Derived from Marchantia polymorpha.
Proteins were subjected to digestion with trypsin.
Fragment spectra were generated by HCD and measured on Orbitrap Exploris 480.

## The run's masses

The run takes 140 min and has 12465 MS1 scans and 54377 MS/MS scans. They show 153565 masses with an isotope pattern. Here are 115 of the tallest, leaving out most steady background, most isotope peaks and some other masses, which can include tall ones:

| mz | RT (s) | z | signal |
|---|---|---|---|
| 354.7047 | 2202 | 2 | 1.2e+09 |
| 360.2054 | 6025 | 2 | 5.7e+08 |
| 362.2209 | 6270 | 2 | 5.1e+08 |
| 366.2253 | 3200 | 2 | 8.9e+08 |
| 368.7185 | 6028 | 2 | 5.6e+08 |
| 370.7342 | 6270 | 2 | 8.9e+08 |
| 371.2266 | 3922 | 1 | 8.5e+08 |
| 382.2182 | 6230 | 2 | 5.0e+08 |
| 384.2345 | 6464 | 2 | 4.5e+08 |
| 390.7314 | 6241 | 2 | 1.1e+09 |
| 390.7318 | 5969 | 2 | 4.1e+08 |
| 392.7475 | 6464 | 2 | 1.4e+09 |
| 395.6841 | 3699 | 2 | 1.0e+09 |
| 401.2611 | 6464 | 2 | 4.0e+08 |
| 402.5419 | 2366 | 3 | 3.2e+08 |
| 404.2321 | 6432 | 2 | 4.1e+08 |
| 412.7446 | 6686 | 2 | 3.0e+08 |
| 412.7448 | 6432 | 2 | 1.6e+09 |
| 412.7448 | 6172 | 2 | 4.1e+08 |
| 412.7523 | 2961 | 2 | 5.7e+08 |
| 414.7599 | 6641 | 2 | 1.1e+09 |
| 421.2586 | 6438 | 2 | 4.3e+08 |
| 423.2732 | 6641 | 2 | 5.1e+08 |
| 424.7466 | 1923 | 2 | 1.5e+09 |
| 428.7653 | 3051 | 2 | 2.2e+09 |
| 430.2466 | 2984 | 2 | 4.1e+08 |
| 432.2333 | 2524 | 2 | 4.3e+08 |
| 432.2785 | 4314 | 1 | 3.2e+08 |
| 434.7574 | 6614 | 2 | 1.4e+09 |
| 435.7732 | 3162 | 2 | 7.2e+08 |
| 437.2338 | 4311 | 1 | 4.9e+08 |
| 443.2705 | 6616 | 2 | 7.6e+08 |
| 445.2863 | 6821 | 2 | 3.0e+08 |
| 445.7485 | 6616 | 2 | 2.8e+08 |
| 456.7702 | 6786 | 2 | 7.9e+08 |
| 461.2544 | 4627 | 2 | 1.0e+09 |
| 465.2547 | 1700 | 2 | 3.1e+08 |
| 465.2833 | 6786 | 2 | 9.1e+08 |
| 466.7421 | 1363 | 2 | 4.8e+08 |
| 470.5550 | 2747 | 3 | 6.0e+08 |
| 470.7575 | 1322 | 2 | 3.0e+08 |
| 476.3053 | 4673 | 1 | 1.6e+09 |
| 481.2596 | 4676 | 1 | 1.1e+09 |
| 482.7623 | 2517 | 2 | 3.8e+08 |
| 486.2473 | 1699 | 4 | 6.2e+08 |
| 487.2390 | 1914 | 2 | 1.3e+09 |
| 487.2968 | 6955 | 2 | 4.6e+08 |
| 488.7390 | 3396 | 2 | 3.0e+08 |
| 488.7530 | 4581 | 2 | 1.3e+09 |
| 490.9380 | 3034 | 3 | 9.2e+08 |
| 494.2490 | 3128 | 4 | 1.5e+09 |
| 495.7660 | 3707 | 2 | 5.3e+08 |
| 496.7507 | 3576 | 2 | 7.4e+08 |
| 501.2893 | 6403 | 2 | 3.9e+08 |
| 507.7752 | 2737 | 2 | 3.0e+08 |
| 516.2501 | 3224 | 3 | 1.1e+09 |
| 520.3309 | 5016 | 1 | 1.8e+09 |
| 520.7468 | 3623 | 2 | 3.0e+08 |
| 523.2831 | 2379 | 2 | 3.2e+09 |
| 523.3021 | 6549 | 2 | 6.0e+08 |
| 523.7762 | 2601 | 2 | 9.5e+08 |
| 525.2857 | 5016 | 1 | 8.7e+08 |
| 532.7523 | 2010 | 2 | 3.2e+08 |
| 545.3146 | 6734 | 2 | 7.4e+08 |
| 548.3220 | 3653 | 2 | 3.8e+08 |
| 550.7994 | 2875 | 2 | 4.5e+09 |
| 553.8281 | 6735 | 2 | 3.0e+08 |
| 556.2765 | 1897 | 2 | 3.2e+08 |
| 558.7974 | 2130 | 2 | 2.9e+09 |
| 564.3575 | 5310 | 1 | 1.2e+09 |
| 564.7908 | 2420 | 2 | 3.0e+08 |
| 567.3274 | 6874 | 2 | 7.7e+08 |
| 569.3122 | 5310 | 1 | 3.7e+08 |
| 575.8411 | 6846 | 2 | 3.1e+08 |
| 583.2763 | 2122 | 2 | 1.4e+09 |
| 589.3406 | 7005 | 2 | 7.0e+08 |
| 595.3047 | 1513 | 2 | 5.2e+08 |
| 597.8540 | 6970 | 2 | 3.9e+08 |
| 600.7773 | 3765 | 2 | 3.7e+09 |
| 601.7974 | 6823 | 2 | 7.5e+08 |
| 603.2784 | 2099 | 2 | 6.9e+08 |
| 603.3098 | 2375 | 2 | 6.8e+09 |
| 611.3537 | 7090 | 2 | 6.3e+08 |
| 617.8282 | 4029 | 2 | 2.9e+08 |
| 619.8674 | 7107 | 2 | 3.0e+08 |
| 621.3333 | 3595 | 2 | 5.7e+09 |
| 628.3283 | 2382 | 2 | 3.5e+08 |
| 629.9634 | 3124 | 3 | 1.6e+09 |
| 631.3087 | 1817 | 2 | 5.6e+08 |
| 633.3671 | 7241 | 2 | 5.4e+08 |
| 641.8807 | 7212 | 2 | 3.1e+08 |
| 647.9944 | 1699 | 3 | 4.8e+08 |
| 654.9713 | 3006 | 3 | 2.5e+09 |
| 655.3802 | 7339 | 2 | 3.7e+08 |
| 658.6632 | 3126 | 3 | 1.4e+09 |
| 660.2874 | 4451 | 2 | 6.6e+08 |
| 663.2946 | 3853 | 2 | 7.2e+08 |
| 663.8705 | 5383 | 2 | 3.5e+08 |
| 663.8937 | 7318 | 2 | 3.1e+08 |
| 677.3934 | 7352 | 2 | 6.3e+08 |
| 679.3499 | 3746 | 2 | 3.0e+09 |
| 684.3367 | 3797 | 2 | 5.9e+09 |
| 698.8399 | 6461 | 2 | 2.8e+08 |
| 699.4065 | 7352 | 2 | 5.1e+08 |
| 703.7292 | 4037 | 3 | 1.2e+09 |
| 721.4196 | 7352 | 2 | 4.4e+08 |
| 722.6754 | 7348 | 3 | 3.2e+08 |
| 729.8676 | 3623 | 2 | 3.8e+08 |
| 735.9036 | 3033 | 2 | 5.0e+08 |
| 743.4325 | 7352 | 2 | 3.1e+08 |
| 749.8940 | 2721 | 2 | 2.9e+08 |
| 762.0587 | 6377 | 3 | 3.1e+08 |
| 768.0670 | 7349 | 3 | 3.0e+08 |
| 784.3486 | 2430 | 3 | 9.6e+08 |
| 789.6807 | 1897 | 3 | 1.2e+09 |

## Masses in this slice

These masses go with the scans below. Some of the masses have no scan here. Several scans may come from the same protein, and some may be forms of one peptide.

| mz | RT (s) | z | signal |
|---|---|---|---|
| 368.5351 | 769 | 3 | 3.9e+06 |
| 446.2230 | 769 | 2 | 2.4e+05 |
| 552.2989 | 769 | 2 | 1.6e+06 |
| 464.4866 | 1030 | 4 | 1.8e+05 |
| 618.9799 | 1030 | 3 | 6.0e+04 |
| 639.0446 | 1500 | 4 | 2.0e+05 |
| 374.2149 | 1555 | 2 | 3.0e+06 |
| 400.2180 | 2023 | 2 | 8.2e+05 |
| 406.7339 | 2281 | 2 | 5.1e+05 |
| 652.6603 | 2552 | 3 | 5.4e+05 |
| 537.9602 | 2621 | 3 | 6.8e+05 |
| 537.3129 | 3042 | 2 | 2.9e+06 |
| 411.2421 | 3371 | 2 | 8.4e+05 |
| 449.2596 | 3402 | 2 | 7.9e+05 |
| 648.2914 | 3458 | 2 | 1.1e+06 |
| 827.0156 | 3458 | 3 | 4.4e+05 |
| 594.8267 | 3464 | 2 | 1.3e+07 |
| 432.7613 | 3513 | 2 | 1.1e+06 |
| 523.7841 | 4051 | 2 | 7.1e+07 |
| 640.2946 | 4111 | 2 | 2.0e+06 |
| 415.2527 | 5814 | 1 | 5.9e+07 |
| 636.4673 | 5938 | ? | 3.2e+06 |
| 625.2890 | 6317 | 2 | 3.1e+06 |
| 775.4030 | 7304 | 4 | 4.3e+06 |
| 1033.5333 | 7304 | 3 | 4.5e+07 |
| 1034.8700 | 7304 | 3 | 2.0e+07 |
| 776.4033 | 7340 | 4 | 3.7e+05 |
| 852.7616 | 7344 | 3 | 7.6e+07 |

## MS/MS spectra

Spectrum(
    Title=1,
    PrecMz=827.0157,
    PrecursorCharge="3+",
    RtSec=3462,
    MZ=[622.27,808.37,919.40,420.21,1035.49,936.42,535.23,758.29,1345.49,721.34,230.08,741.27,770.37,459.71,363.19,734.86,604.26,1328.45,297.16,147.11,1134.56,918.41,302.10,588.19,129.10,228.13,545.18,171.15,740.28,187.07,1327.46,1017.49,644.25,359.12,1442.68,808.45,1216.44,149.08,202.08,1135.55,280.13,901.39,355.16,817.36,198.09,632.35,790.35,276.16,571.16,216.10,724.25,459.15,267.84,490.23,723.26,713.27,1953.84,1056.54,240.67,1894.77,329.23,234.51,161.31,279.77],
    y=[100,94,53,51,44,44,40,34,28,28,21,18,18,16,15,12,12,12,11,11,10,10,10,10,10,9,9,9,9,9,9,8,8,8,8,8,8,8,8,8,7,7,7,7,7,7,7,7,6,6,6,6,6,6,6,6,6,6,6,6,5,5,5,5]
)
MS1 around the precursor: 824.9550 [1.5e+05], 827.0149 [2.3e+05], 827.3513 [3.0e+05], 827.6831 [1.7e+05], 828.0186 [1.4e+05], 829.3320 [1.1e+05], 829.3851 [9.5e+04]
Fragment annotation: 129.10 y1-H2O; 147.11 y1; 187.07 int(EG); 198.09 int(QS-H2O); 202.08 a2; 216.10 int(QS); 228.13 int(VQ); 230.08 b2; 276.16 y2; 302.10 int(DEG); 359.12 b3; 363.19 y3; 420.21 y4; 459.71 y9-H2O(2+); 535.23 y5; 545.18 b5; 604.26 y6-H2O; 622.27 y6; 721.34 y7; 740.28 b7-H2O; 741.27 b7-NH3; 758.29 b7; 790.35 y8-H2O; 808.37 y8; 918.41 y9-H2O; 919.40 y9-NH3; 936.42 y9; 1017.49 y10-H2O; 1035.49 y10; 1134.56 y11; 1216.44 b12; 1327.46 b13-H2O; 1328.45 b13-NH3; 1345.49 b13
Assignment: NDEGENVGNDDGEVVQSVSN[+0.9840]GSEK
How sure: 99%
From: CCHC-type domain-containing protein (Mp_3g05940, A0AAF6AXV5)

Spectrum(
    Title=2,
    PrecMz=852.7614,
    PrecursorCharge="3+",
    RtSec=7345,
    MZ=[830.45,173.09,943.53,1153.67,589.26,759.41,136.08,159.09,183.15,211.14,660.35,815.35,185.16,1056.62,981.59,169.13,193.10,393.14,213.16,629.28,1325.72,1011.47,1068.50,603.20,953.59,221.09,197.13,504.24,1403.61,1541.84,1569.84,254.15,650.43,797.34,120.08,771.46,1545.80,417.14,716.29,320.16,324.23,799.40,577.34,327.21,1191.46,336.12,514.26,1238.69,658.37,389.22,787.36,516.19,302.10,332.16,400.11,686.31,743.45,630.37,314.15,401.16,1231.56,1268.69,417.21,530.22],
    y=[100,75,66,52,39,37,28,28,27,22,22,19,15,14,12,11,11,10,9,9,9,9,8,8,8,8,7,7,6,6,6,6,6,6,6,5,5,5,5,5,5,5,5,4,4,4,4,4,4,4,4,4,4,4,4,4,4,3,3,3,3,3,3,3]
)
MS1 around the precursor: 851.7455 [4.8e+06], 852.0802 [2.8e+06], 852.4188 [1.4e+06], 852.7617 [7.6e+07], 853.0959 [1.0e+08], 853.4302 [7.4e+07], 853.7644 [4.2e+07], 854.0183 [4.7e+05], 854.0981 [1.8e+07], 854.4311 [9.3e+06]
Fragment annotation: 120.08 imm(F); 136.08 imm(Y); 159.09 imm(W); 169.13 int(PV-CO); 173.09 y2; 183.15 int(PL-CO); 185.16 a2; 193.10 int(GY-CO); 197.13 int(PV); 211.14 int(PL); 213.16 b2; 221.09 int(GY); 254.15 int(PVG); 302.10 int(DGE); 314.15 int(PSF-H2O); 320.16 y3; 324.23 int(PLI); 327.21 int(AVR); 332.16 int(PSF); 336.12 int(YGD); 393.14 int(GYGD); 417.14 int(WDD); 417.21 int(PVGY); 504.24 y5; 514.26 b4; 530.22 int(LWDD); 577.34 y11(2+); 589.26 int(PVGYGD); 650.43 int(PLIAVR); 660.35 y6; 686.31 b6; 759.41 y7; 787.36 a7; 797.34 b7-H2O; 815.35 b7; 830.45 y8; 943.53 y9; 1011.47 b9; 1056.62 y10; 1068.50 b10; 1153.67 y11; 1231.56 b11; 1268.69 y12; 1325.72 y13; 1403.61 b13; 1545.80 y15
Assignment: VLWDDGEPVGYGDPLIAVRPSFPG
How sure: 99%
From: Lipoyl-binding domain-containing protein (AXG93_2210s1080, A0A176VWN7)

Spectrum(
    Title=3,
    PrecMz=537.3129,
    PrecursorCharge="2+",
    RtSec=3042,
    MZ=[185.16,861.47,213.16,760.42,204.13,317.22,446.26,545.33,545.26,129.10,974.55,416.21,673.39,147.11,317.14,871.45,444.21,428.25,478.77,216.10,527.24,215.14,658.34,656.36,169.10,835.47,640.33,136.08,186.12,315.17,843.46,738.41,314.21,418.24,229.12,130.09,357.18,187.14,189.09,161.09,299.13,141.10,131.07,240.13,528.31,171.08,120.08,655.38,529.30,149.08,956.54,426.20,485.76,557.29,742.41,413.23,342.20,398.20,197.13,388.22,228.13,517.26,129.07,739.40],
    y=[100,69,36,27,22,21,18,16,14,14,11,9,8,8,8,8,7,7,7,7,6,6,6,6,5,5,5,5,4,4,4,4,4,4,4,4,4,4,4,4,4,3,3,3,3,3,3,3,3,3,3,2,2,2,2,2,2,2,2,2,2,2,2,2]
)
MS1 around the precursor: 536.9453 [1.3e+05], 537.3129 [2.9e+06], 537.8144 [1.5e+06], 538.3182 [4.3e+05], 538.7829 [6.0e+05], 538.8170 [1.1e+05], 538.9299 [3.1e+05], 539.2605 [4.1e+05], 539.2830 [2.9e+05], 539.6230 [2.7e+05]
Fragment annotation: 129.10 y1-H2O; 130.09 y1-NH3; 147.11 y1; 161.09 int(TS-CO); 171.08 int(TS-H2O); 185.16 a2; 186.12 y2-H2O; 187.14 int(LT-CO); 189.09 int(TS); 197.13 int(LT-H2O); 204.13 y2; 213.16 b2; 215.14 int(LT); 216.10 int(SQ); 228.13 int(QV); 229.12 int(VE); 299.13 int(TSQ-H2O); 314.21 b3; 315.17 int(SQV); 317.14 int(TSQ); 317.22 y3; 342.20 int(VEI); 357.18 int(QVE); 416.21 int(TSQV); 428.25 y4-H2O; 444.21 int(SQVE); 446.26 y4; 478.77 y9-H2O(2+); 528.31 parent-H2O(2+); 529.30 b5; 545.33 y5; 655.38 y6-H2O; 656.36 y6-NH3; 673.39 y6; 739.40 b7-H2O; 742.41 y7-H2O; 760.42 y7; 843.46 y8-H2O; 861.47 y8; 956.54 y9-H2O; 974.55 y9
Assignment: VLTSQVEIGK
How sure: 99%
From: ABC transporter domain-containing protein (AXG93_4316s1010, A0A176VRX5)

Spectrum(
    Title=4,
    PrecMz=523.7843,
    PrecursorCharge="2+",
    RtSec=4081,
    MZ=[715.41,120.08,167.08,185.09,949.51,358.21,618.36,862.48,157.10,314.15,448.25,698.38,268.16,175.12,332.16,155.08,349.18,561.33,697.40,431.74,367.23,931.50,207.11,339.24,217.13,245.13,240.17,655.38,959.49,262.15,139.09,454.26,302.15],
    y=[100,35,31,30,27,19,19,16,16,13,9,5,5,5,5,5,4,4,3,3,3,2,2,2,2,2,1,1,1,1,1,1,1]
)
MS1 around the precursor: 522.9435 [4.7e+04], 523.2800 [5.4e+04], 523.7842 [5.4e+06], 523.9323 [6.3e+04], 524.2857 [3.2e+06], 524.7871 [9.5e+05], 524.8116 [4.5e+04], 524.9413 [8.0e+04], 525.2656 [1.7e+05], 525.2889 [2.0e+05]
Fragment annotation: 120.08 imm(F); 155.08 int(PG); 157.10 a2; 167.08 b2-H2O; 175.12 y1; 185.09 b2; 245.13 y2-NH3; 262.15 y2; 268.16 int(PGI); 302.15 int(FPG); 314.15 b3-H2O; 332.16 b3; 349.18 y3; 358.21 y7(2+); 367.23 int(PGIV); 431.74 y8(2+); 448.25 y4; 454.26 int(PGIVS); 561.33 y5; 618.36 y6; 697.40 y7-H2O; 698.38 b7; 715.41 y7; 862.48 y8; 931.50 y9-H2O; 949.51 y9
Assignment: PSFPGIVSSR
How sure: 99%
From: Lipoyl-binding domain-containing protein (AXG93_2210s1080, A0A176VWN7)

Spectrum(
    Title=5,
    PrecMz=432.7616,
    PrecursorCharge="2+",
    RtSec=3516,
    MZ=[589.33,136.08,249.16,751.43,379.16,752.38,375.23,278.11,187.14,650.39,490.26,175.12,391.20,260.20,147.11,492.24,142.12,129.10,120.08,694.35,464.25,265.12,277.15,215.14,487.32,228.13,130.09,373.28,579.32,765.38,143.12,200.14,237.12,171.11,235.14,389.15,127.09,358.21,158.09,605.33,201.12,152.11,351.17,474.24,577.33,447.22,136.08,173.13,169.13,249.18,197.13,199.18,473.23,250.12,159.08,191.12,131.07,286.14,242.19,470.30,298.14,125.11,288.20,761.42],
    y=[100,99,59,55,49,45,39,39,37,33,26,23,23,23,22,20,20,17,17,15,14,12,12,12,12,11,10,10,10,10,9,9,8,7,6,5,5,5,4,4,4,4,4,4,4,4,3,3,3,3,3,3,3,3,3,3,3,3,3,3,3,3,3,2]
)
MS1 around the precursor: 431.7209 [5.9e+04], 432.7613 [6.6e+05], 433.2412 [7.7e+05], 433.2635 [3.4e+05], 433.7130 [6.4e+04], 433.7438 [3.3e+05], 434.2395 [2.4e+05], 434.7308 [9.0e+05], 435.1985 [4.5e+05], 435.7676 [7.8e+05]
Fragment annotation: 129.10 y1-H2O; 130.09 y1-NH3; 136.08 imm(Y); 147.11 y1; 187.14 a2; 197.13 b2-H2O; 215.14 b2; 242.19 y2-H2O; 260.20 y2; 373.28 y3; 379.16 int(TYN); 391.20 int(YNI); 464.25 a4; 470.30 y4-NH3; 474.24 b4-H2O; 487.32 y4; 492.24 b4; 605.33 b5; 650.39 y5; 751.43 y6
Assignment: ITYNIIK
How sure: 99%
From: V-type proton ATPase catalytic subunit A (AXG93_3506s1250, A0A176VMB8)
Further peaks fit a co-eluting peptide: VADFGLSR/2 at m/z 432.73, with 171.11 b2; 175.12 y1; 286.14 b3; 375.23 y3; 579.32 y5; 694.35 y6; 765.38 y7

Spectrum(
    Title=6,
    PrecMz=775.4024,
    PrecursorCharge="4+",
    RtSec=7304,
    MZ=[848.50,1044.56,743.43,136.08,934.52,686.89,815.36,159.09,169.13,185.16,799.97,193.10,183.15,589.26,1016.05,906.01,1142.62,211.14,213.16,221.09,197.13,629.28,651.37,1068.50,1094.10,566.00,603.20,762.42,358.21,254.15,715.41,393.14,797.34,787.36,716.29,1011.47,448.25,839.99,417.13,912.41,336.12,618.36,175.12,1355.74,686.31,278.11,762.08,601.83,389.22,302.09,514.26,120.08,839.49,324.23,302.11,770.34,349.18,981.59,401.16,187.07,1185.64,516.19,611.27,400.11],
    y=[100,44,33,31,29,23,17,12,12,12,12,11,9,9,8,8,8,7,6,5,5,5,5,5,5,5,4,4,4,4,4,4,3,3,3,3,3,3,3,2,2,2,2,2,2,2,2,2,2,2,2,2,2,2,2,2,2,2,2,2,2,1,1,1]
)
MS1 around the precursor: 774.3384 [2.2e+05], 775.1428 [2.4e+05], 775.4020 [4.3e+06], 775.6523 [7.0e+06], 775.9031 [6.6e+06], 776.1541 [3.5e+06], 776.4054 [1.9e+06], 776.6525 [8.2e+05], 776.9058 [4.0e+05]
Against scan 2, the neutral mass is about 542.32 Da heavier. Shared peaks include scan 2's b2, b4, b6, b7, b9 and b10. Moved by the same mass, divided by the ion's charge: that scan's y2 to 715.41 (y7 here), y11(2+) to 848.50 (y16(2+) here).
Fragment annotation: 120.08 imm(F); 136.08 imm(Y); 159.09 imm(W); 169.13 int(PV-CO); 175.12 y1; 183.15 int(PL-CO); 185.16 a2; 187.07 int(GE); 193.10 int(GY-CO); 197.13 int(PV); 211.14 int(PL); 213.16 b2; 221.09 int(GY); 254.15 int(PVG); 278.11 int(GYG); 302.11 int(WD); 324.23 int(PLI); 336.12 int(YGD); 349.18 y3; 358.21 y7(2+); 393.14 int(GYGD); 448.25 y4; 514.26 b4; 566.00 y16(3+); 589.26 int(PVGYGD); 601.83 y11(2+); 618.36 y6; 651.37 y12(2+); 686.31 b6; 686.89 y13(2+); 715.41 y7; 743.43 y14(2+); 762.08 y22(3+); 762.42 y22(3+)+i; 787.36 a7; 797.34 b7-H2O; 799.97 y15(2+); 815.36 b7; 839.49 y16-H2O(2+); 839.99 y16-NH3(2+); 848.50 y16(2+); 906.01 y17(2+); 912.41 b8; 934.52 y18(2+); 1011.47 b9; 1016.05 y19(2+); 1044.56 y20(2+); 1068.50 b10; 1094.10 y21(2+); 1142.62 y22(2+); 1185.64 y11-NH3; 1355.74 y13-NH3
Assignment: VLWDDGEPVGYGDPLIAVRPSFPGIVSSR
How sure: 99%
From: Lipoyl-binding domain-containing protein (AXG93_2210s1080, A0A176VWN7)

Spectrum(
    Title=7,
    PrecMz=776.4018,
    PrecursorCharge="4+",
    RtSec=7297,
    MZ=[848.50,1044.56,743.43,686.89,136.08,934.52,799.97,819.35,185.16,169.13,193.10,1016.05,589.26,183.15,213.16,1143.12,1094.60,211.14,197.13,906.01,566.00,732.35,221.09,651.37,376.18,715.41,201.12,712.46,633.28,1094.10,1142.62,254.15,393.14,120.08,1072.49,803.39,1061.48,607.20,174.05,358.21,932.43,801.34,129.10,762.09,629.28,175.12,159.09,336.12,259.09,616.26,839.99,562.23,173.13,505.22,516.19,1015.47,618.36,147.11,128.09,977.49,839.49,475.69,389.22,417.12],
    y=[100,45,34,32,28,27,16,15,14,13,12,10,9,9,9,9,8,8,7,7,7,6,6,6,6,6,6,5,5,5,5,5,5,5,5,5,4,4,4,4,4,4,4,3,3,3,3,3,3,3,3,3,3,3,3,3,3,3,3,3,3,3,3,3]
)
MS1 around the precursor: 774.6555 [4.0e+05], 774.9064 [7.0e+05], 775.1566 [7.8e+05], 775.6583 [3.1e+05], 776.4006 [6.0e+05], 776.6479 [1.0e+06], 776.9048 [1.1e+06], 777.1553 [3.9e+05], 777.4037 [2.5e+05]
Relative to scan 6, the neutral mass is about 4.00 Da heavier. The peaks in common include that scan's y16(3+), y17(2+), y18(2+), y19(2+), y20(2+), y21(2+), y22(2+) and y22(3+). Shifted by that mass: scan 6's b7 to 819.35, b9 to 1015.47, b10 to 1072.49.
Fragment annotation: 120.08 imm(F); 136.08 imm(Y); 159.09 imm(W); 169.13 int(PV-CO); 175.12 y1; 183.15 int(PL-CO); 185.16 a2; 193.10 int(GY-CO); 197.13 int(PV); 211.14 int(PL); 213.16 b2; 221.09 int(GY); 254.15 int(PVG); 336.12 int(YGD); 358.21 y7(2+); 393.14 int(GYGD); 417.12 int(DDGE); 566.00 y16(3+); 589.26 int(PVGYGD); 618.36 y6; 633.28 b5; 651.37 y12(2+); 686.89 y13(2+); 715.41 y7; 743.43 y14(2+); 762.09 y22(3+); 799.97 y15(2+); 801.34 b7-H2O; 819.35 b7; 839.49 y16-H2O(2+); 839.99 y16-NH3(2+); 848.50 y16(2+); 906.01 y17(2+); 934.52 y18(2+); 1015.47 b9; 1016.05 y19(2+); 1044.56 y20(2+); 1072.49 b10; 1094.10 y21(2+); 1094.60 y21(2+)+i; 1142.62 y22(2+); 1143.12 y22(2+)+i
Assignment: VLW[+3.9949]DDGEPVGYGDPLIAVRPSFPGIVSSR
How sure: 85%
From: Lipoyl-binding domain-containing protein (AXG93_2210s1080, A0A176VWN7)

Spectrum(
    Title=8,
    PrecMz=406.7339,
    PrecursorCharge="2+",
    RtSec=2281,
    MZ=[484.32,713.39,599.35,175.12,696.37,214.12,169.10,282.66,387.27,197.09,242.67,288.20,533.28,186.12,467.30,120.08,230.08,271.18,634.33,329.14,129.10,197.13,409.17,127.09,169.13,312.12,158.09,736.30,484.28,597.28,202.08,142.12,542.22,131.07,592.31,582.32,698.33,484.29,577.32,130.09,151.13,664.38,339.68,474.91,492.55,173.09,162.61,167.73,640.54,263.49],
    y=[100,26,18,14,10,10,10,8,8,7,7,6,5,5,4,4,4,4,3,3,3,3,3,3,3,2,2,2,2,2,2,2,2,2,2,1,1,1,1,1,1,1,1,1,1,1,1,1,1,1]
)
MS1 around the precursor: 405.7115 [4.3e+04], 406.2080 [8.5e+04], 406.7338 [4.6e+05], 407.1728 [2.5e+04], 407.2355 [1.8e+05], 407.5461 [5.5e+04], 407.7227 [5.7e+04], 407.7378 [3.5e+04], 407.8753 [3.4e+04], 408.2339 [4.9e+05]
Fragment annotation: 158.09 y1-NH3; 169.13 int(PV-CO); 175.12 y1; 186.12 a2; 197.09 b2-NH3; 197.13 int(PV); 202.08 int(ND-CO); 214.12 b2; 230.08 int(ND); 242.67 y4(2+); 271.18 y2-NH3; 288.20 y2; 312.12 b3-NH3; 329.14 b3; 387.27 y3; 409.17 b4-NH3; 467.30 y4-NH3; 484.32 y4; 582.32 y5-NH3; 599.35 y5; 696.37 y6-NH3; 713.39 y6
Assignment: VNDPVLR
How sure: 99%
From: V-type proton ATPase catalytic subunit A (AXG93_3506s1250, A0A176VMB8)

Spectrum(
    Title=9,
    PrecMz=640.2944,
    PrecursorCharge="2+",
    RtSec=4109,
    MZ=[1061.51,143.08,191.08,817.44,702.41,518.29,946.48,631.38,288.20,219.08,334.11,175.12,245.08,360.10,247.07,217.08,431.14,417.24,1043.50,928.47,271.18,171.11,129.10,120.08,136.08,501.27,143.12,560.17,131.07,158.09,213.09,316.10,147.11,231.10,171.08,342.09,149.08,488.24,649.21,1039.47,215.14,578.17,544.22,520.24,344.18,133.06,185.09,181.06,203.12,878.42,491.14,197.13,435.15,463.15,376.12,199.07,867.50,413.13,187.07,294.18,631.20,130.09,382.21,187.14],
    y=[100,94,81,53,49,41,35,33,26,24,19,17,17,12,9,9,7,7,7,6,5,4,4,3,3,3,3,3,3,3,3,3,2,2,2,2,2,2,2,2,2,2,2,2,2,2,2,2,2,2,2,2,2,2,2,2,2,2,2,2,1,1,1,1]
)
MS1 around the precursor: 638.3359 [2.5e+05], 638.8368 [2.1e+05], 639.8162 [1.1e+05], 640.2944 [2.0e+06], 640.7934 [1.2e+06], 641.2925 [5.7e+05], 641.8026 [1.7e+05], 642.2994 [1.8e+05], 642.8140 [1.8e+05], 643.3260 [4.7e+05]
Fragment annotation: 158.09 y1-NH3; 175.12 y1; 187.07 int(DA); 187.14 int(IT-CO); 191.08 a2; 197.13 int(IT-H2O); 213.09 int(TE-H2O); 215.14 int(IT); 217.08 int(DE-CO); 219.08 b2; 231.10 int(TE); 245.08 int(DE); 247.07 int(MD); 271.18 y2-NH3; 288.20 y2; 316.10 b3-H2O; 334.11 b3; 342.09 int(DED-H2O); 344.18 int(ITE); 360.10 int(DED); 376.12 int(MDE); 417.24 y3; 431.14 int(DEDA); 435.15 a4; 463.15 b4; 491.14 int(MDED); 501.27 y4-NH3; 518.29 y4; 560.17 b5-H2O; 578.17 b5; 631.20 b6-H2O; 631.38 y5; 649.21 b6; 702.41 y6; 817.44 y7; 928.47 y8-H2O; 946.48 y8; 1043.50 y9-H2O; 1061.51 y9
Assignment: SMDEDAITEIR
How sure: 99%
From: Uncharacterized protein (AXG93_4278s1040, A0A176W3N4)

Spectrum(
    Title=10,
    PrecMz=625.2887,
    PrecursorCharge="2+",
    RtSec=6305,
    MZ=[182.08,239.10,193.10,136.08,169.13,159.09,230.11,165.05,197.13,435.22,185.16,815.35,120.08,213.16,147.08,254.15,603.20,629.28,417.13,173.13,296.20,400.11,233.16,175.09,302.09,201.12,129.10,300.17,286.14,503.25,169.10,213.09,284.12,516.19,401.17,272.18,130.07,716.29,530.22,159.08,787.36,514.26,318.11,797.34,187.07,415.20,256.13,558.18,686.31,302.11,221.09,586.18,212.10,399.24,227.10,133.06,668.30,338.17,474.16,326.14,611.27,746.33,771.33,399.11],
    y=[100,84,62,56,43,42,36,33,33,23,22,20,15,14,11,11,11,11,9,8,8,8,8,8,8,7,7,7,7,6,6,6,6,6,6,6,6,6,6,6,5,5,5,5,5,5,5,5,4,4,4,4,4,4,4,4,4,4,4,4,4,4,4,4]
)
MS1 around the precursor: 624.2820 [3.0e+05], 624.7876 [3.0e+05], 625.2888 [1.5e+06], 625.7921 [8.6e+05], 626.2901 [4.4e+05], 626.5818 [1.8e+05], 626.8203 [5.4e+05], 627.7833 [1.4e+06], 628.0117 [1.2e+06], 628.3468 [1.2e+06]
Relative to scan 2, this peptide measures about 1306.70 Da lighter. The peaks in common include scan 2's b2, b4, b6 and b7. Moved by the same mass: that scan's y15 to 239.10 (y2 here).
Fragment annotation: 136.08 imm(Y); 159.08 int(GE-CO); 159.09 imm(W); 169.13 int(PV-CO); 182.08 y1; 185.16 a2; 187.07 int(GE); 197.13 int(PV); 213.16 b2; 221.09 y2-H2O; 227.10 int(EP); 239.10 y2; 254.15 int(PVG); 272.18 int(LW-CO); 284.12 int(GEP); 300.17 int(LW); 302.11 int(WD); 338.17 y3; 399.24 b3; 415.20 int(LWD); 417.13 int(DDGE); 435.22 y4; 474.16 int(WDDG); 514.26 b4; 668.30 b6-H2O; 686.31 b6; 787.36 a7; 797.34 b7-H2O; 815.35 b7
Assignment: VLWDDGEPVGY
How sure: 99%
From: Lipoyl-binding domain-containing protein (AXG93_2210s1080, A0A176VWN7)

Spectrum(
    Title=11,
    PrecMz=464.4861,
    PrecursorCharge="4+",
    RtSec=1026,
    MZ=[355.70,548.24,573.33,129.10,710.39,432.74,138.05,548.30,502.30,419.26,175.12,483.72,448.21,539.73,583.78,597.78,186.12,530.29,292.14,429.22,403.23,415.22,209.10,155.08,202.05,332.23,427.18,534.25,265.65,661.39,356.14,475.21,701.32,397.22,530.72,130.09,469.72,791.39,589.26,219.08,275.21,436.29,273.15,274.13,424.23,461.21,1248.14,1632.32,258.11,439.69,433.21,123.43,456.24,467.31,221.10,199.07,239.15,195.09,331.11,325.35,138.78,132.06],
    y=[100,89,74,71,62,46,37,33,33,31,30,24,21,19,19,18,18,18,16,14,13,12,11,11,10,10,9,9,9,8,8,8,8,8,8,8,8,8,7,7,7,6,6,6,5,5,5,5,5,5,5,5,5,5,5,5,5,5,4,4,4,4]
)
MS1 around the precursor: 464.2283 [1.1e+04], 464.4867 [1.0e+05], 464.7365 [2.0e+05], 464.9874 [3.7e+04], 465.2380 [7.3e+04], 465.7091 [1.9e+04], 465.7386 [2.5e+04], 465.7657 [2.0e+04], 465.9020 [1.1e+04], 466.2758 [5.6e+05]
Fragment annotation: 129.10 y1-H2O; 130.09 y1-NH3; 239.15 b2-H2O; 258.11 int(GAE); 265.65 y5-H2O(2+); 273.15 int(SGK); 275.21 y2; 332.23 y3; 419.26 y4; 439.69 b8-NH3(2+); 448.21 b8(2+); 475.21 b9-NH3(2+); 483.72 b9(2+); 530.29 y5-H2O; 539.73 b10-NH3(2+); 548.24 b10(2+); 548.30 y5; 589.26 b11-NH3(2+); 597.78 b11(2+); 661.39 y6; 701.32 b6
Assignment: KQNSENHGAEVLESGKK
How sure: 99%
From: CCHC-type domain-containing protein (Mp_3g05940, A0AAF6AXV5)

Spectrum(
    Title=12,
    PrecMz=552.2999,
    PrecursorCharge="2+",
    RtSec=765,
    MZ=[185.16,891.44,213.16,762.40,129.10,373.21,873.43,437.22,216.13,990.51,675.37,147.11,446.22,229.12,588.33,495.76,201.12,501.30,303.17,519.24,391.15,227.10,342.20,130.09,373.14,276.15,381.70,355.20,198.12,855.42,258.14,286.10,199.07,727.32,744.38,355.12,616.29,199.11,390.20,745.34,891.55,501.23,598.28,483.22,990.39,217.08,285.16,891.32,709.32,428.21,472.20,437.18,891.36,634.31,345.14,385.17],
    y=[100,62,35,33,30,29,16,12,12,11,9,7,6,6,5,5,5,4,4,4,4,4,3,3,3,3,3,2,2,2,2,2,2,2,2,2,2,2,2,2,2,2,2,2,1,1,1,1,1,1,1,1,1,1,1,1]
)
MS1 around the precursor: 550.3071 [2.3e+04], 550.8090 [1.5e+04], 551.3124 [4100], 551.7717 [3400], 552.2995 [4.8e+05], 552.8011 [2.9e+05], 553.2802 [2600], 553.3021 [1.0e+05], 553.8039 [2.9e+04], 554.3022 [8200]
Fragment annotation: 129.10 y1-H2O; 130.09 y1-NH3; 147.11 y1; 185.16 a2; 198.12 int(SK-H2O); 199.07 int(ES-H2O); 199.11 int(PE-CO); 201.12 int(VE-CO); 213.16 b2; 216.13 int(SK); 217.08 int(ES); 227.10 int(PE); 229.12 int(VE); 258.14 y2-H2O; 276.15 y2; 285.16 int(SSK-H2O); 303.17 int(SSK); 342.20 b3; 355.20 y3-H2O; 373.21 y3; 381.70 y7(2+); 390.20 int(SSSK); 391.15 int(ESSS); 437.22 y8-H2O(2+); 446.22 y8(2+); 495.76 y9(2+); 501.30 y4; 588.33 y5; 675.37 y6; 744.38 y7-H2O; 762.40 y7; 873.43 y8-H2O; 891.44 y8; 990.51 y9
Assignment: LVESSSKPEK
How sure: 99%
From: Uncharacterized protein (AXG93_4278s1040, A0A176W3N4)

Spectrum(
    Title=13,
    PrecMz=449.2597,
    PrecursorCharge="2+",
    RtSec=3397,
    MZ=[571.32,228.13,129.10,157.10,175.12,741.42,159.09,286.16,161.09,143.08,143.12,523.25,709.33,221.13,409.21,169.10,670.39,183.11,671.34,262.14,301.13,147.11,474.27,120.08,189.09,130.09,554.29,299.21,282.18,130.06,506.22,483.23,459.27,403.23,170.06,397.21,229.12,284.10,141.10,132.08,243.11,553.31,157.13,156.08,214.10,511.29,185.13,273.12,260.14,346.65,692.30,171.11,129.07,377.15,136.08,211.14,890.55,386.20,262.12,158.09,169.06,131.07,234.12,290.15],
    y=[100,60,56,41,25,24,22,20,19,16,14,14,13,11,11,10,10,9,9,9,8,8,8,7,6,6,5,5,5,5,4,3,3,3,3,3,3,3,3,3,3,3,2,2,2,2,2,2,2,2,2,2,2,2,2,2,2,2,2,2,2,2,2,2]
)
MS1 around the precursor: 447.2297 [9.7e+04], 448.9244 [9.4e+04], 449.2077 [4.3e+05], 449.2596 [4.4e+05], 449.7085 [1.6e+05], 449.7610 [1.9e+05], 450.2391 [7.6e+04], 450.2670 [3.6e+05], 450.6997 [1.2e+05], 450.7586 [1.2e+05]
Fragment annotation: 129.10 a2; 141.10 int(PA-CO); 143.12 int(VA-CO); 157.10 b2; 157.13 int(AL-CO); 158.09 y1-NH3; 169.10 int(PA); 171.11 int(VA); 175.12 y1; 185.13 int(AL); 228.13 b3; 229.12 int(LD); 273.12 y2-NH3; 282.18 int(PAL); 286.16 y5(2+); 290.15 y2; 386.20 y3-NH3; 397.21 int(PALD); 403.23 y3; 474.27 y4; 553.31 y5-H2O; 554.29 y5-NH3; 571.32 y5; 670.39 y6; 741.42 y7
Assignment: GVAVPALDR
How sure: 99%
From: V-type proton ATPase catalytic subunit A (AXG93_3506s1250, A0A176VMB8)

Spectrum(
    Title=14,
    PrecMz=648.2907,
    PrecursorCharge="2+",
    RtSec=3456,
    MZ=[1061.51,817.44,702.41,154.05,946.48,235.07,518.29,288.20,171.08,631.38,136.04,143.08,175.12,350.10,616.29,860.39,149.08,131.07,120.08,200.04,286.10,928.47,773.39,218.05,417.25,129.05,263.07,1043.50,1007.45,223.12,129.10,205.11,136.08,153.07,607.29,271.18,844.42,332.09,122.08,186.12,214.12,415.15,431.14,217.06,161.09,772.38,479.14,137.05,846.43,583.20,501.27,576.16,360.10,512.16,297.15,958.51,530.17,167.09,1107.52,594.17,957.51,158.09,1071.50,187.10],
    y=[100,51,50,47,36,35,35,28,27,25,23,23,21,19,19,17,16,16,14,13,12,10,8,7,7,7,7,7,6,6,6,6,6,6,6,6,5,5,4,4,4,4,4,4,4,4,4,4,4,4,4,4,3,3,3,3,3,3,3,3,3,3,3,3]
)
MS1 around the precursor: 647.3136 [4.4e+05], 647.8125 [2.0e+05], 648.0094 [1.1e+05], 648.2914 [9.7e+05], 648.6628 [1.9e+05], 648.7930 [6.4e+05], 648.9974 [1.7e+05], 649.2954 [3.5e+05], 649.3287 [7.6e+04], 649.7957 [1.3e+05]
Compared with scan 9, this peptide measures about 15.99 Da heavier. Shared peaks include that scan's y2, y3, y4, y5, y6, y7, y8 and y9. Moved by the same mass: that scan's b2 to 235.07, b3 to 350.10, b4 to 479.14, b5 to 594.17.
Fragment annotation: 158.09 y1-NH3; 171.08 b2-CH4SO; 175.12 y1; 217.06 b2-H2O; 235.07 b2; 263.07 int(M[+15.9949]D); 271.18 y2-NH3; 286.10 b3-CH4SO; 288.20 y2; 332.09 b3-H2O; 350.10 b3; 360.10 int(DED); 415.15 b4-CH4SO; 417.25 y3; 431.14 int(DEDA); 479.14 b4; 501.27 y4-NH3; 518.29 y4; 530.17 b5-CH4SO; 576.16 b5-H2O; 594.17 b5; 616.29 parent-CH4SO(2+); 631.38 y5; 702.41 y6; 817.44 y7; 928.47 y8-H2O; 946.48 y8; 1043.50 y9-H2O; 1061.51 y9
Assignment: SM[+15.9949]DEDAITEIR
How sure: 99%
From: Uncharacterized protein (AXG93_4278s1040, A0A176W3N4)

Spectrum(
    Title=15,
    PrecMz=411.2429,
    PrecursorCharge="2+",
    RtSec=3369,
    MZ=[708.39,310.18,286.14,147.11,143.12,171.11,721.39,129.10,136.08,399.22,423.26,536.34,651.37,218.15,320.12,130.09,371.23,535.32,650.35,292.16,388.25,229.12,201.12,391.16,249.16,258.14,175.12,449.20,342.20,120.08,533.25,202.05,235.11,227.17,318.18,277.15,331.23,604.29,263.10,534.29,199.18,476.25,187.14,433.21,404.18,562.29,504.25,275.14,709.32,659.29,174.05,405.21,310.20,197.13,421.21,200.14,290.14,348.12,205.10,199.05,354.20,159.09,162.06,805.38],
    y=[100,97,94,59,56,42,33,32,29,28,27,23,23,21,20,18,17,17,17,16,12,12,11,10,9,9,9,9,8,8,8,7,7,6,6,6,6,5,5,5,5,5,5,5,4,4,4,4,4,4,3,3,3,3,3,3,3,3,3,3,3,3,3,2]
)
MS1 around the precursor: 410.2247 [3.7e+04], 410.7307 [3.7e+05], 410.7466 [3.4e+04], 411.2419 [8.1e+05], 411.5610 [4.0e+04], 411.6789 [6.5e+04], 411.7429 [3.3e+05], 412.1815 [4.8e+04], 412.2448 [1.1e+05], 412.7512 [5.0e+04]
Fragment annotation: 129.10 y1-H2O; 130.09 y1-NH3; 136.08 imm(Y); 143.12 a2; 147.11 y1; 171.11 b2; 199.18 int(II-CO); 201.12 int(DI-CO); 227.17 int(II); 229.12 int(DI); 249.16 int(IY-CO); 258.14 a3; 277.15 int(IY); 286.14 b3; 292.16 y2-H2O; 310.18 y2; 342.20 int(DII); 371.23 a4; 399.22 b4; 423.26 y3; 536.34 y4; 651.37 y5; 708.39 y6
Assignment: LGDIIYK
How sure: 99%
From: V-type proton ATPase catalytic subunit A (AXG93_3506s1250, A0A176VMB8)

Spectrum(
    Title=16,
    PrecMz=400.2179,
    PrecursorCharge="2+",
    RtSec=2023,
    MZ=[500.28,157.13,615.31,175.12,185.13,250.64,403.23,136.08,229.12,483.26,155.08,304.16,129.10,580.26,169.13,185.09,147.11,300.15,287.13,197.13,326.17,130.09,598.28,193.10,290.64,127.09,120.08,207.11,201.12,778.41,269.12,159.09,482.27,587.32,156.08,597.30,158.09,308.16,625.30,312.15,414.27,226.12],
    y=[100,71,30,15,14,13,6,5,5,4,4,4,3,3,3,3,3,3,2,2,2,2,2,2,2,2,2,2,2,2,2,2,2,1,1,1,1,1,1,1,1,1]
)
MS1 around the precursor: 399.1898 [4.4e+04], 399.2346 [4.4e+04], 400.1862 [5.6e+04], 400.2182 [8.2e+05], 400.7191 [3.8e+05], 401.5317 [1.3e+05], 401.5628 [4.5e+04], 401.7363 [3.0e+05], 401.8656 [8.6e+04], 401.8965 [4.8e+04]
Fragment annotation: 157.13 a2; 158.09 y1-NH3; 169.13 int(PV-CO); 175.12 y1; 185.13 b2; 197.13 int(PV); 201.12 int(ID-CO); 229.12 int(ID); 250.64 y4(2+); 287.13 y2-NH3; 300.15 b3; 304.16 y2; 308.16 y5(2+); 312.15 int(DPV); 326.17 int(IDP); 403.23 y3; 482.27 y4-H2O; 483.26 y4-NH3; 500.28 y4; 597.30 y5-H2O; 598.28 y5-NH3; 615.31 y5
Assignment: AIDPVER
How sure: 99%
From: peptidylprolyl isomerase (AXG93_3818s1590, A0A176VH22)

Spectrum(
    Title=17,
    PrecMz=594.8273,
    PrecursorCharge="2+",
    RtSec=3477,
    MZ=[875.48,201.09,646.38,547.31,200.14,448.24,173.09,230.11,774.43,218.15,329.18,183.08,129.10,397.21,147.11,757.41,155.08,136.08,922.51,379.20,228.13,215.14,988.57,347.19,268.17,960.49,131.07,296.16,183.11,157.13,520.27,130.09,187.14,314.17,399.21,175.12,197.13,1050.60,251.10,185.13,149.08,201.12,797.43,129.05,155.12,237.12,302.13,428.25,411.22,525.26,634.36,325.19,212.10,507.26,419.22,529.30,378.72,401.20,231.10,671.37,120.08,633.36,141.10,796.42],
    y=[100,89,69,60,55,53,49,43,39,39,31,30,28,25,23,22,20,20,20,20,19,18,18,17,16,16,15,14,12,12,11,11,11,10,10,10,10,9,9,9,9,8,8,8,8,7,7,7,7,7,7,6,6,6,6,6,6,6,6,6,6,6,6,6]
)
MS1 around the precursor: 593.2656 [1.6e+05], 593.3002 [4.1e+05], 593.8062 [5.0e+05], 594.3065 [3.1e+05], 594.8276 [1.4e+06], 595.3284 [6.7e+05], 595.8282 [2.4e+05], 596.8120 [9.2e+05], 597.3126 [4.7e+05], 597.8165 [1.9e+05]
Fragment annotation: 129.10 y1-H2O; 130.09 y1-NH3; 147.11 y1; 157.13 int(AI-CO); 173.09 a2; 183.08 b2-H2O; 185.13 int(AI); 187.14 int(IT-CO); 197.13 int(IT-H2O); 200.14 y2-H2O; 201.09 b2; 201.12 y2-NH3; 212.10 int(TQ-H2O); 215.14 int(IT); 218.15 y2; 228.13 int(QV); 230.11 int(TQ); 231.10 int(TE); 296.16 b3-H2O; 302.13 int(TEA); 314.17 b3; 329.18 y3-H2O; 347.19 y3; 378.72 y7-H2O(2+); 397.21 b4-H2O; 401.20 int(VTEA); 428.25 int(TQVV); 448.24 y4; 525.26 b5-H2O; 529.30 y5-H2O; 547.31 y5; 646.38 y6; 757.41 y7-NH3; 774.43 y7; 875.48 y8; 988.57 y9
Assignment: EAITQVVTEAK
How sure: 99%
From: Ribosomal protein (AXG93_1440s1070, A0A176W390)

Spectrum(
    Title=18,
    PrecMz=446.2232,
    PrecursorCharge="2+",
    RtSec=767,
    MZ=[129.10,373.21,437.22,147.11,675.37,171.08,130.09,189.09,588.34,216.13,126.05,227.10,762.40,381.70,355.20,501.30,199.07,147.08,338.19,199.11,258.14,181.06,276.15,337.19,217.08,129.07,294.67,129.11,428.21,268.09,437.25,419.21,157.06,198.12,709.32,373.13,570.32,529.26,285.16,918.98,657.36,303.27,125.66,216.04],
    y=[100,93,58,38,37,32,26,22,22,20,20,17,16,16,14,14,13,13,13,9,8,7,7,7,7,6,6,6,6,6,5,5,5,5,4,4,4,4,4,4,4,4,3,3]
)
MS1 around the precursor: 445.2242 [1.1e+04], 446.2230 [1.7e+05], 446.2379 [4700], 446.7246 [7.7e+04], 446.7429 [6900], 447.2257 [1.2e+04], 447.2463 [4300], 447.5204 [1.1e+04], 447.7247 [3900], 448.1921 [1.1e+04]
Relative to scan 12, the neutral mass is about 212.15 Da lighter. The two peak together, so the shorter may have broken off the longer in the ion source. The peaks in common include that scan's y1, y2, y3, y4, y5, y6, y7 and y7(2+).
Fragment annotation: 129.10 y1-H2O; 130.09 y1-NH3; 147.11 y1; 189.09 a2; 198.12 int(SK-H2O); 199.07 b2-H2O; 199.11 int(PE-CO); 216.13 int(SK); 217.08 b2; 227.10 int(PE); 258.14 y2-H2O; 276.15 y2; 294.67 y5(2+); 338.19 y6(2+); 355.20 y3-H2O; 373.13 b4-H2O; 373.21 y3; 381.70 y7(2+); 437.22 parent-H2O(2+); 501.30 y4; 570.32 y5-H2O; 588.34 y5; 657.36 y6-H2O; 675.37 y6; 762.40 y7
Assignment: ESSSKPEK
How sure: 99%
From: Uncharacterized protein (AXG93_4278s1040, A0A176W3N4)

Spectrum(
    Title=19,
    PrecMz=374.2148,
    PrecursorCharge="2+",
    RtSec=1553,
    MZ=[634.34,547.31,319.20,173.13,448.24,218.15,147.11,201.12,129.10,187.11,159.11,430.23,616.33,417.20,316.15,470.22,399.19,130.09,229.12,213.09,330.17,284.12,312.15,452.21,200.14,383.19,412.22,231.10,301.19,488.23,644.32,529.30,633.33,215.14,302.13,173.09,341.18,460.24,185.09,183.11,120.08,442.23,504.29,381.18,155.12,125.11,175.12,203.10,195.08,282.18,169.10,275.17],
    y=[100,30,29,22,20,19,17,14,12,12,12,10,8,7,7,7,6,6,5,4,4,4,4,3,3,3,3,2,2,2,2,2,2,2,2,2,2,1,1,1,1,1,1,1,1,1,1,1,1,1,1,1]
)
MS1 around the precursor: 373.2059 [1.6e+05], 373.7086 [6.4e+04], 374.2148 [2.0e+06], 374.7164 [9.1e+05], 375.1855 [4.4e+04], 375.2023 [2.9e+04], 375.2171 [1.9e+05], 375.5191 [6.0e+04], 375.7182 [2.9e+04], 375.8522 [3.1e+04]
Fragment annotation: 129.10 y1-H2O; 130.09 y1-NH3; 147.11 y1; 159.11 int(SV-CO); 169.10 int(SV-H2O); 173.09 int(TA); 173.13 a2; 183.11 b2-H2O; 187.11 int(SV); 200.14 y2-H2O; 201.12 b2; 203.10 int(ET-CO); 213.09 int(ET-H2O); 218.15 y2; 229.12 int(VE); 231.10 int(ET); 282.18 b3-H2O; 284.12 int(ETA-H2O); 301.19 y3-H2O; 302.13 int(ETA); 312.15 int(VET-H2O); 316.15 int(SVE); 319.20 y3; 330.17 int(VET); 417.20 int(SVET); 430.23 y4-H2O; 448.24 y4; 529.30 y5-H2O; 547.31 y5; 616.33 y6-H2O; 634.34 y6
Assignment: ISVETAK
How sure: 99%
From: CCHC-type domain-containing protein (Mp_3g05940, A0AAF6AXV5)

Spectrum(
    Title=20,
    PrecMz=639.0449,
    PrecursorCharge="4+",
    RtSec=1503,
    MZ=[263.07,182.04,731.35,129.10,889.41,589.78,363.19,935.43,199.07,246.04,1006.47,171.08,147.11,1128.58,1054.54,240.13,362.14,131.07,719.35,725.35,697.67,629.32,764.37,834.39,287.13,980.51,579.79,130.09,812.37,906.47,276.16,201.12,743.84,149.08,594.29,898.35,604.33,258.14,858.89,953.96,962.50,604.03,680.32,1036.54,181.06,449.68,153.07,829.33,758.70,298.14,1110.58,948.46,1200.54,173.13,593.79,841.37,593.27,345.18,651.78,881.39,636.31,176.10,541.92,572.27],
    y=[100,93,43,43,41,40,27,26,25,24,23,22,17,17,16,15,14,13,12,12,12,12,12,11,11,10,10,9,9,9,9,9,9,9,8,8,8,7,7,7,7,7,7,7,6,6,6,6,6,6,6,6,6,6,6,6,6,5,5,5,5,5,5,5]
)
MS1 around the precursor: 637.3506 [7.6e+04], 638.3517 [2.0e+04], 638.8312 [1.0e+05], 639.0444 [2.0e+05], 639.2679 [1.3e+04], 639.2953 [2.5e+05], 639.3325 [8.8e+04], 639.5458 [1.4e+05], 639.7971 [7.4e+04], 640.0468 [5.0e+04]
Fragment annotation: 129.10 y1-H2O; 130.09 y1-NH3; 147.11 y1; 173.13 int(VT-CO); 199.07 b2-CH4SO; 201.12 int(VT); 258.14 y2-H2O; 263.07 b2; 276.16 y2; 287.13 int(TGQ); 298.14 b3-CH4SO; 345.18 y3-H2O; 362.14 b3; 363.19 y3; 541.92 y16(3+); 572.27 y10(2+); 593.27 y18(3+); 604.33 y5; 697.67 y21(3+); 719.35 y6; 731.35 y22(3+); 743.84 y15(2+); 764.37 y23(3+); 812.37 y16(2+); 834.39 y7; 889.41 y18(2+); 935.43 y8; 1006.47 y9; 1200.54 y11
Assignment: DM[+15.9949]VTGQKPGHGAGTGHATDDQISEK
How sure: 99%
From: Uncharacterized protein (AXG93_625s1080, A0A176VC84)

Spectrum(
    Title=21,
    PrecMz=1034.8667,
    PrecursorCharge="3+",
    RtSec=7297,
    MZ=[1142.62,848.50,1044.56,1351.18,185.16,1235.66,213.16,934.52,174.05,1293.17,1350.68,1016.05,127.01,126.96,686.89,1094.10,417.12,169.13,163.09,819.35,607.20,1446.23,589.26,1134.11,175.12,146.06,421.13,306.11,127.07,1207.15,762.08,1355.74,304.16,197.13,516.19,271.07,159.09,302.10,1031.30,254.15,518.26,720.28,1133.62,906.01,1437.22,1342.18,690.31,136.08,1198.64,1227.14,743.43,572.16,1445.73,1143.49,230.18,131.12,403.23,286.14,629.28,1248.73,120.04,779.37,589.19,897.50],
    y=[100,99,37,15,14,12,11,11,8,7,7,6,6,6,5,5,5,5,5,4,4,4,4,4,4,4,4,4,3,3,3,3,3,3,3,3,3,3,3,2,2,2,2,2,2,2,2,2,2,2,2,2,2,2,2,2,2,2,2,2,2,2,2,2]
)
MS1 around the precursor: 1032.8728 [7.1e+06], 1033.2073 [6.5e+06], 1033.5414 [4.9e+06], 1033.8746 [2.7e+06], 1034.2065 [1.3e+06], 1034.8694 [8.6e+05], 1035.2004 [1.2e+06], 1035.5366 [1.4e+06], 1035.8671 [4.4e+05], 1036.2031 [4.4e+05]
Same neutral mass as scan 7, in a different charge state and at about the same time. Shared peaks include scan 7's y14(2+), y16(2+), y17(2+), y18(2+), y19(2+), y20(2+), y21(2+) and y22(2+).
Fragment annotation: 136.08 imm(Y); 159.09 imm(W); 169.13 int(PV-CO); 175.12 y1; 185.16 a2; 197.13 int(PV); 213.16 b2; 254.15 int(PVG); 302.10 int(DGE); 304.16 int(LW[+3.9949]); 306.11 int(W[+3.9949]D); 403.23 b3; 417.12 int(DDGE); 421.13 int(W[+3.9949]DD); 518.26 b4; 589.26 int(PVGYGD); 686.89 y13(2+); 690.31 b6; 743.43 y14(2+); 819.35 b7; 848.50 y16(2+); 897.50 y17-NH3(2+); 906.01 y17(2+); 934.52 y18(2+); 1016.05 y19(2+); 1044.56 y20(2+); 1094.10 y21(2+); 1133.62 y22-H2O(2+); 1134.11 y22-NH3(2+); 1142.62 y22(2+); 1198.64 y23-NH3(2+); 1207.15 y23(2+); 1227.14 y24-NH3(2+); 1235.66 y24(2+); 1293.17 y25(2+); 1342.18 y26-NH3(2+); 1350.68 y26(2+); 1351.18 y26(2+)+i; 1355.74 y13-NH3; 1445.73 y27(2+); 1446.23 y27(2+)+i
Assignment: VLW[+3.9949]DDGEPVGYGDPLIAVRPSFPGIVSSR
How sure: 90%
From: Lipoyl-binding domain-containing protein (AXG93_2210s1080, A0A176VWN7)

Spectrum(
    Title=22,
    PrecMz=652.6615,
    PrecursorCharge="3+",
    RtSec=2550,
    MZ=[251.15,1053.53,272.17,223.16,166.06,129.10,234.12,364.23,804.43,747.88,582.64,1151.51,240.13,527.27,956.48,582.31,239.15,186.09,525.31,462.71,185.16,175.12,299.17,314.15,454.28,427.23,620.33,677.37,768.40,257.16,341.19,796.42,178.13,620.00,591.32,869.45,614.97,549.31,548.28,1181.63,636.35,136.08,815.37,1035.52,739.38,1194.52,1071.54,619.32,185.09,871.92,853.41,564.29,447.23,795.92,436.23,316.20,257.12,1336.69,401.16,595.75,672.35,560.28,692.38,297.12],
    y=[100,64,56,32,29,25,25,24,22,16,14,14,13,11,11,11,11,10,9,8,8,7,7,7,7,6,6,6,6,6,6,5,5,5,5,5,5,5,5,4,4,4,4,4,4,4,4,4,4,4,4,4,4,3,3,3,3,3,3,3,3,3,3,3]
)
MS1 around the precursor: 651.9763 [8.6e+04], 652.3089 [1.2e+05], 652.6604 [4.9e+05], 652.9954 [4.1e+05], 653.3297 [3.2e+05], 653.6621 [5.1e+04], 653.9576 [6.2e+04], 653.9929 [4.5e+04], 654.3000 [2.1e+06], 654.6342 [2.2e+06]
Fragment annotation: 175.12 y1; 185.09 int(PS); 186.09 int(GQ); 223.16 a2; 251.15 b2; 257.12 int(QQ); 257.16 int(QK); 272.17 y2; 299.17 int(IGQ); 314.15 int(GQQ); 341.19 y3-H3PO4; 364.23 b3; 401.16 int(PSTD); 427.23 int(IGQQ); 436.23 int(HIGQ); 454.28 y4-H3PO4; 525.31 y5-H3PO4; 527.27 y10-H3PO4(2+); 549.31 b5; 591.32 y11-H3PO4(2+); 614.97 y16(3+); 620.00 parent-H3PO4(3+); 620.33 parent-H3PO4(3+)+i; 677.37 b6; 747.88 y14-H3PO4(2+); 768.40 y7-H3PO4; 804.43 y15-H3PO4(2+); 853.41 y15(2+); 869.45 y8-H3PO4; 956.48 y9-H3PO4; 1053.53 y10-H3PO4; 1151.51 y10; 1181.63 y11-H3PO4
Assignment: LHIGQQKPSTDQAIS[+79.9663]PR
How sure: 99%
From: Uncharacterized protein (AXG93_625s1080, A0A176VC84)

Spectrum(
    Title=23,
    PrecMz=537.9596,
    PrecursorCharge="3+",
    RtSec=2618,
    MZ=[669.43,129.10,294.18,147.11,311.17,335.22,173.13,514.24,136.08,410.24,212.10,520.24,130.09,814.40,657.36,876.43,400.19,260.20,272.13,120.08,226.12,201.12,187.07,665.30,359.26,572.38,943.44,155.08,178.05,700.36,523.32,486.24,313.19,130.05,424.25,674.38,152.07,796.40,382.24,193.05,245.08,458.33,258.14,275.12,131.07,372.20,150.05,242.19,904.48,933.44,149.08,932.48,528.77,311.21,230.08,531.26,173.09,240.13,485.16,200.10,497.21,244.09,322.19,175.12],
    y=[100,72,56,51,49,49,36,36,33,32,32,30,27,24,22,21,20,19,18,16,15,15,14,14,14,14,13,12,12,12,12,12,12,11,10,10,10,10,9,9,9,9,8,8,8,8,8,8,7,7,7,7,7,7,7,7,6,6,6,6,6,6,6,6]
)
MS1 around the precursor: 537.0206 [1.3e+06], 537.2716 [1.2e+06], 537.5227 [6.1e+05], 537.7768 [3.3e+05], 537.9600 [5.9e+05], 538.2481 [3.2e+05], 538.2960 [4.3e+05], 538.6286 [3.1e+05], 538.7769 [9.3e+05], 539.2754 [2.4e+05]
Fragment annotation: 129.10 y1-H2O; 130.09 y1-NH3; 147.11 y1; 230.08 int(GDG); 242.19 b2; 244.09 int(GGE); 260.20 y2; 311.17 int(PNV); 313.19 int(LAQ); 335.22 y6(2+); 359.26 y3; 410.24 int(PNVV); 424.25 b4-NH3; 458.33 y4; 523.32 int(PNVVL); 572.38 y5; 669.43 y6; 700.36 b7; 796.40 b9-H2O; 814.40 b9; 943.44 b10
Assignment: KLAQSGDGGEPNVVLK
How sure: 99%
From: CCHC-type domain-containing protein (Mp_3g05940, A0AAF6AXV5)

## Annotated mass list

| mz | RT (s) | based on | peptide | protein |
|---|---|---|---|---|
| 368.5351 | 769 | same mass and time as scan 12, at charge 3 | LVESSSKPEK | Uncharacterized protein (A0A176W3N4) |
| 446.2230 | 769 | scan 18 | ESSSKPEK | Uncharacterized protein (A0A176W3N4) |
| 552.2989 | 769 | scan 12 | LVESSSKPEK | Uncharacterized protein (A0A176W3N4) |
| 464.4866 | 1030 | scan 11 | KQNSENHGAEVLESGKK | CCHC-type domain-containing protein (A0AAF6AXV5) |
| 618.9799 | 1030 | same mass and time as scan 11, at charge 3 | KQNSENHGAEVLESGKK | CCHC-type domain-containing protein (A0AAF6AXV5) |
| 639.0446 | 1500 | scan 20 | DM[+15.9949]VTGQKPGHGAGTGHATDDQISEK | Uncharacterized protein (A0A176VC84) |
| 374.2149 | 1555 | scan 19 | ISVETAK | CCHC-type domain-containing protein (A0AAF6AXV5) |
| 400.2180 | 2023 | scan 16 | AIDPVER | peptidylprolyl isomerase (A0A176VH22) |
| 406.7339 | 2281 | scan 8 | VNDPVLR | V-type proton ATPase catalytic subunit A (A0A176VMB8) |
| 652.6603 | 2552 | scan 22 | LHIGQQKPSTDQAIS[+79.9663]PR | Uncharacterized protein (A0A176VC84) |
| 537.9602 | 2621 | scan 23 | KLAQSGDGGEPNVVLK | CCHC-type domain-containing protein (A0AAF6AXV5) |
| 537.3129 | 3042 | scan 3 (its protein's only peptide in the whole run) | VLTSQVEIGK | ABC transporter domain-containing protein (A0A176VRX5) (rests on one peptide) |
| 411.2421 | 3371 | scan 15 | LGDIIYK | V-type proton ATPase catalytic subunit A (A0A176VMB8) |
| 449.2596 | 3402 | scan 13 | GVAVPALDR | V-type proton ATPase catalytic subunit A (A0A176VMB8) |
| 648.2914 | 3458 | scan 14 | SM[+15.9949]DEDAITEIR | Uncharacterized protein (A0A176W3N4) |
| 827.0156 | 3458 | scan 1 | NDEGENVGNDDGEVVQSVSN[+0.9840]GSEK | CCHC-type domain-containing protein (A0AAF6AXV5) |
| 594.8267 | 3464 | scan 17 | EAITQVVTEAK | Ribosomal protein (A0A176W390) |
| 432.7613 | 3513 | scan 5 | ITYNIIK | V-type proton ATPase catalytic subunit A (A0A176VMB8) |
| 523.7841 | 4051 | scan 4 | PSFPGIVSSR | Lipoyl-binding domain-containing protein (A0A176VWN7) |
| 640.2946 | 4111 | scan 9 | SMDEDAITEIR | Uncharacterized protein (A0A176W3N4) |
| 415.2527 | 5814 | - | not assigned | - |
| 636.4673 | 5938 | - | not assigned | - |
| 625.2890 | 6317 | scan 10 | VLWDDGEPVGY | Lipoyl-binding domain-containing protein (A0A176VWN7) |
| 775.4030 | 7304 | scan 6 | VLWDDGEPVGYGDPLIAVRPSFPGIVSSR | Lipoyl-binding domain-containing protein (A0A176VWN7) |
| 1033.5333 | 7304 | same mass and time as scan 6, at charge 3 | VLWDDGEPVGYGDPLIAVRPSFPGIVSSR | Lipoyl-binding domain-containing protein (A0A176VWN7) |
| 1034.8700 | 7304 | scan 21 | VLW[+3.9949]DDGEPVGYGDPLIAVRPSFPGIVSSR | Lipoyl-binding domain-containing protein (A0A176VWN7) |
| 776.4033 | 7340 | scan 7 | VLW[+3.9949]DDGEPVGYGDPLIAVRPSFPGIVSSR | Lipoyl-binding domain-containing protein (A0A176VWN7) |
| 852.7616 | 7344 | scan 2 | VLWDDGEPVGYGDPLIAVRPSFPG | Lipoyl-binding domain-containing protein (A0A176VWN7) |

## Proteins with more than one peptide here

- Scans 1, 11, 19 and 23: 4 peptides of CCHC-type domain-containing protein (Mp_3g05940, A0AAF6AXV5). These scans cover residues 12-44, 56-79 and 255-261 of its 331 residues.
- Scans 2, 4, 6, 7, 10 and 21: 4 peptides of Lipoyl-binding domain-containing protein (AXG93_2210s1080, A0A176VWN7). These scans cover residues 259-287 of its 292 residues.
- Scans 5, 8, 13 and 15: 4 peptides of V-type proton ATPase catalytic subunit A (AXG93_3506s1250, A0A176VMB8). These scans cover residues 112-118, 158-166, 603-609 and 612-618 of its 1372 residues.
- Scans 9, 12, 14 and 18: 3 peptides of Uncharacterized protein (AXG93_4278s1040, A0A176W3N4). These scans cover residues 853-863 and 967-976 of its 1004 residues.
- Scans 20 and 22: 2 peptides of Uncharacterized protein (AXG93_625s1080, A0A176VC84). These scans cover residues 240-264 and 377-393 of its 403 residues.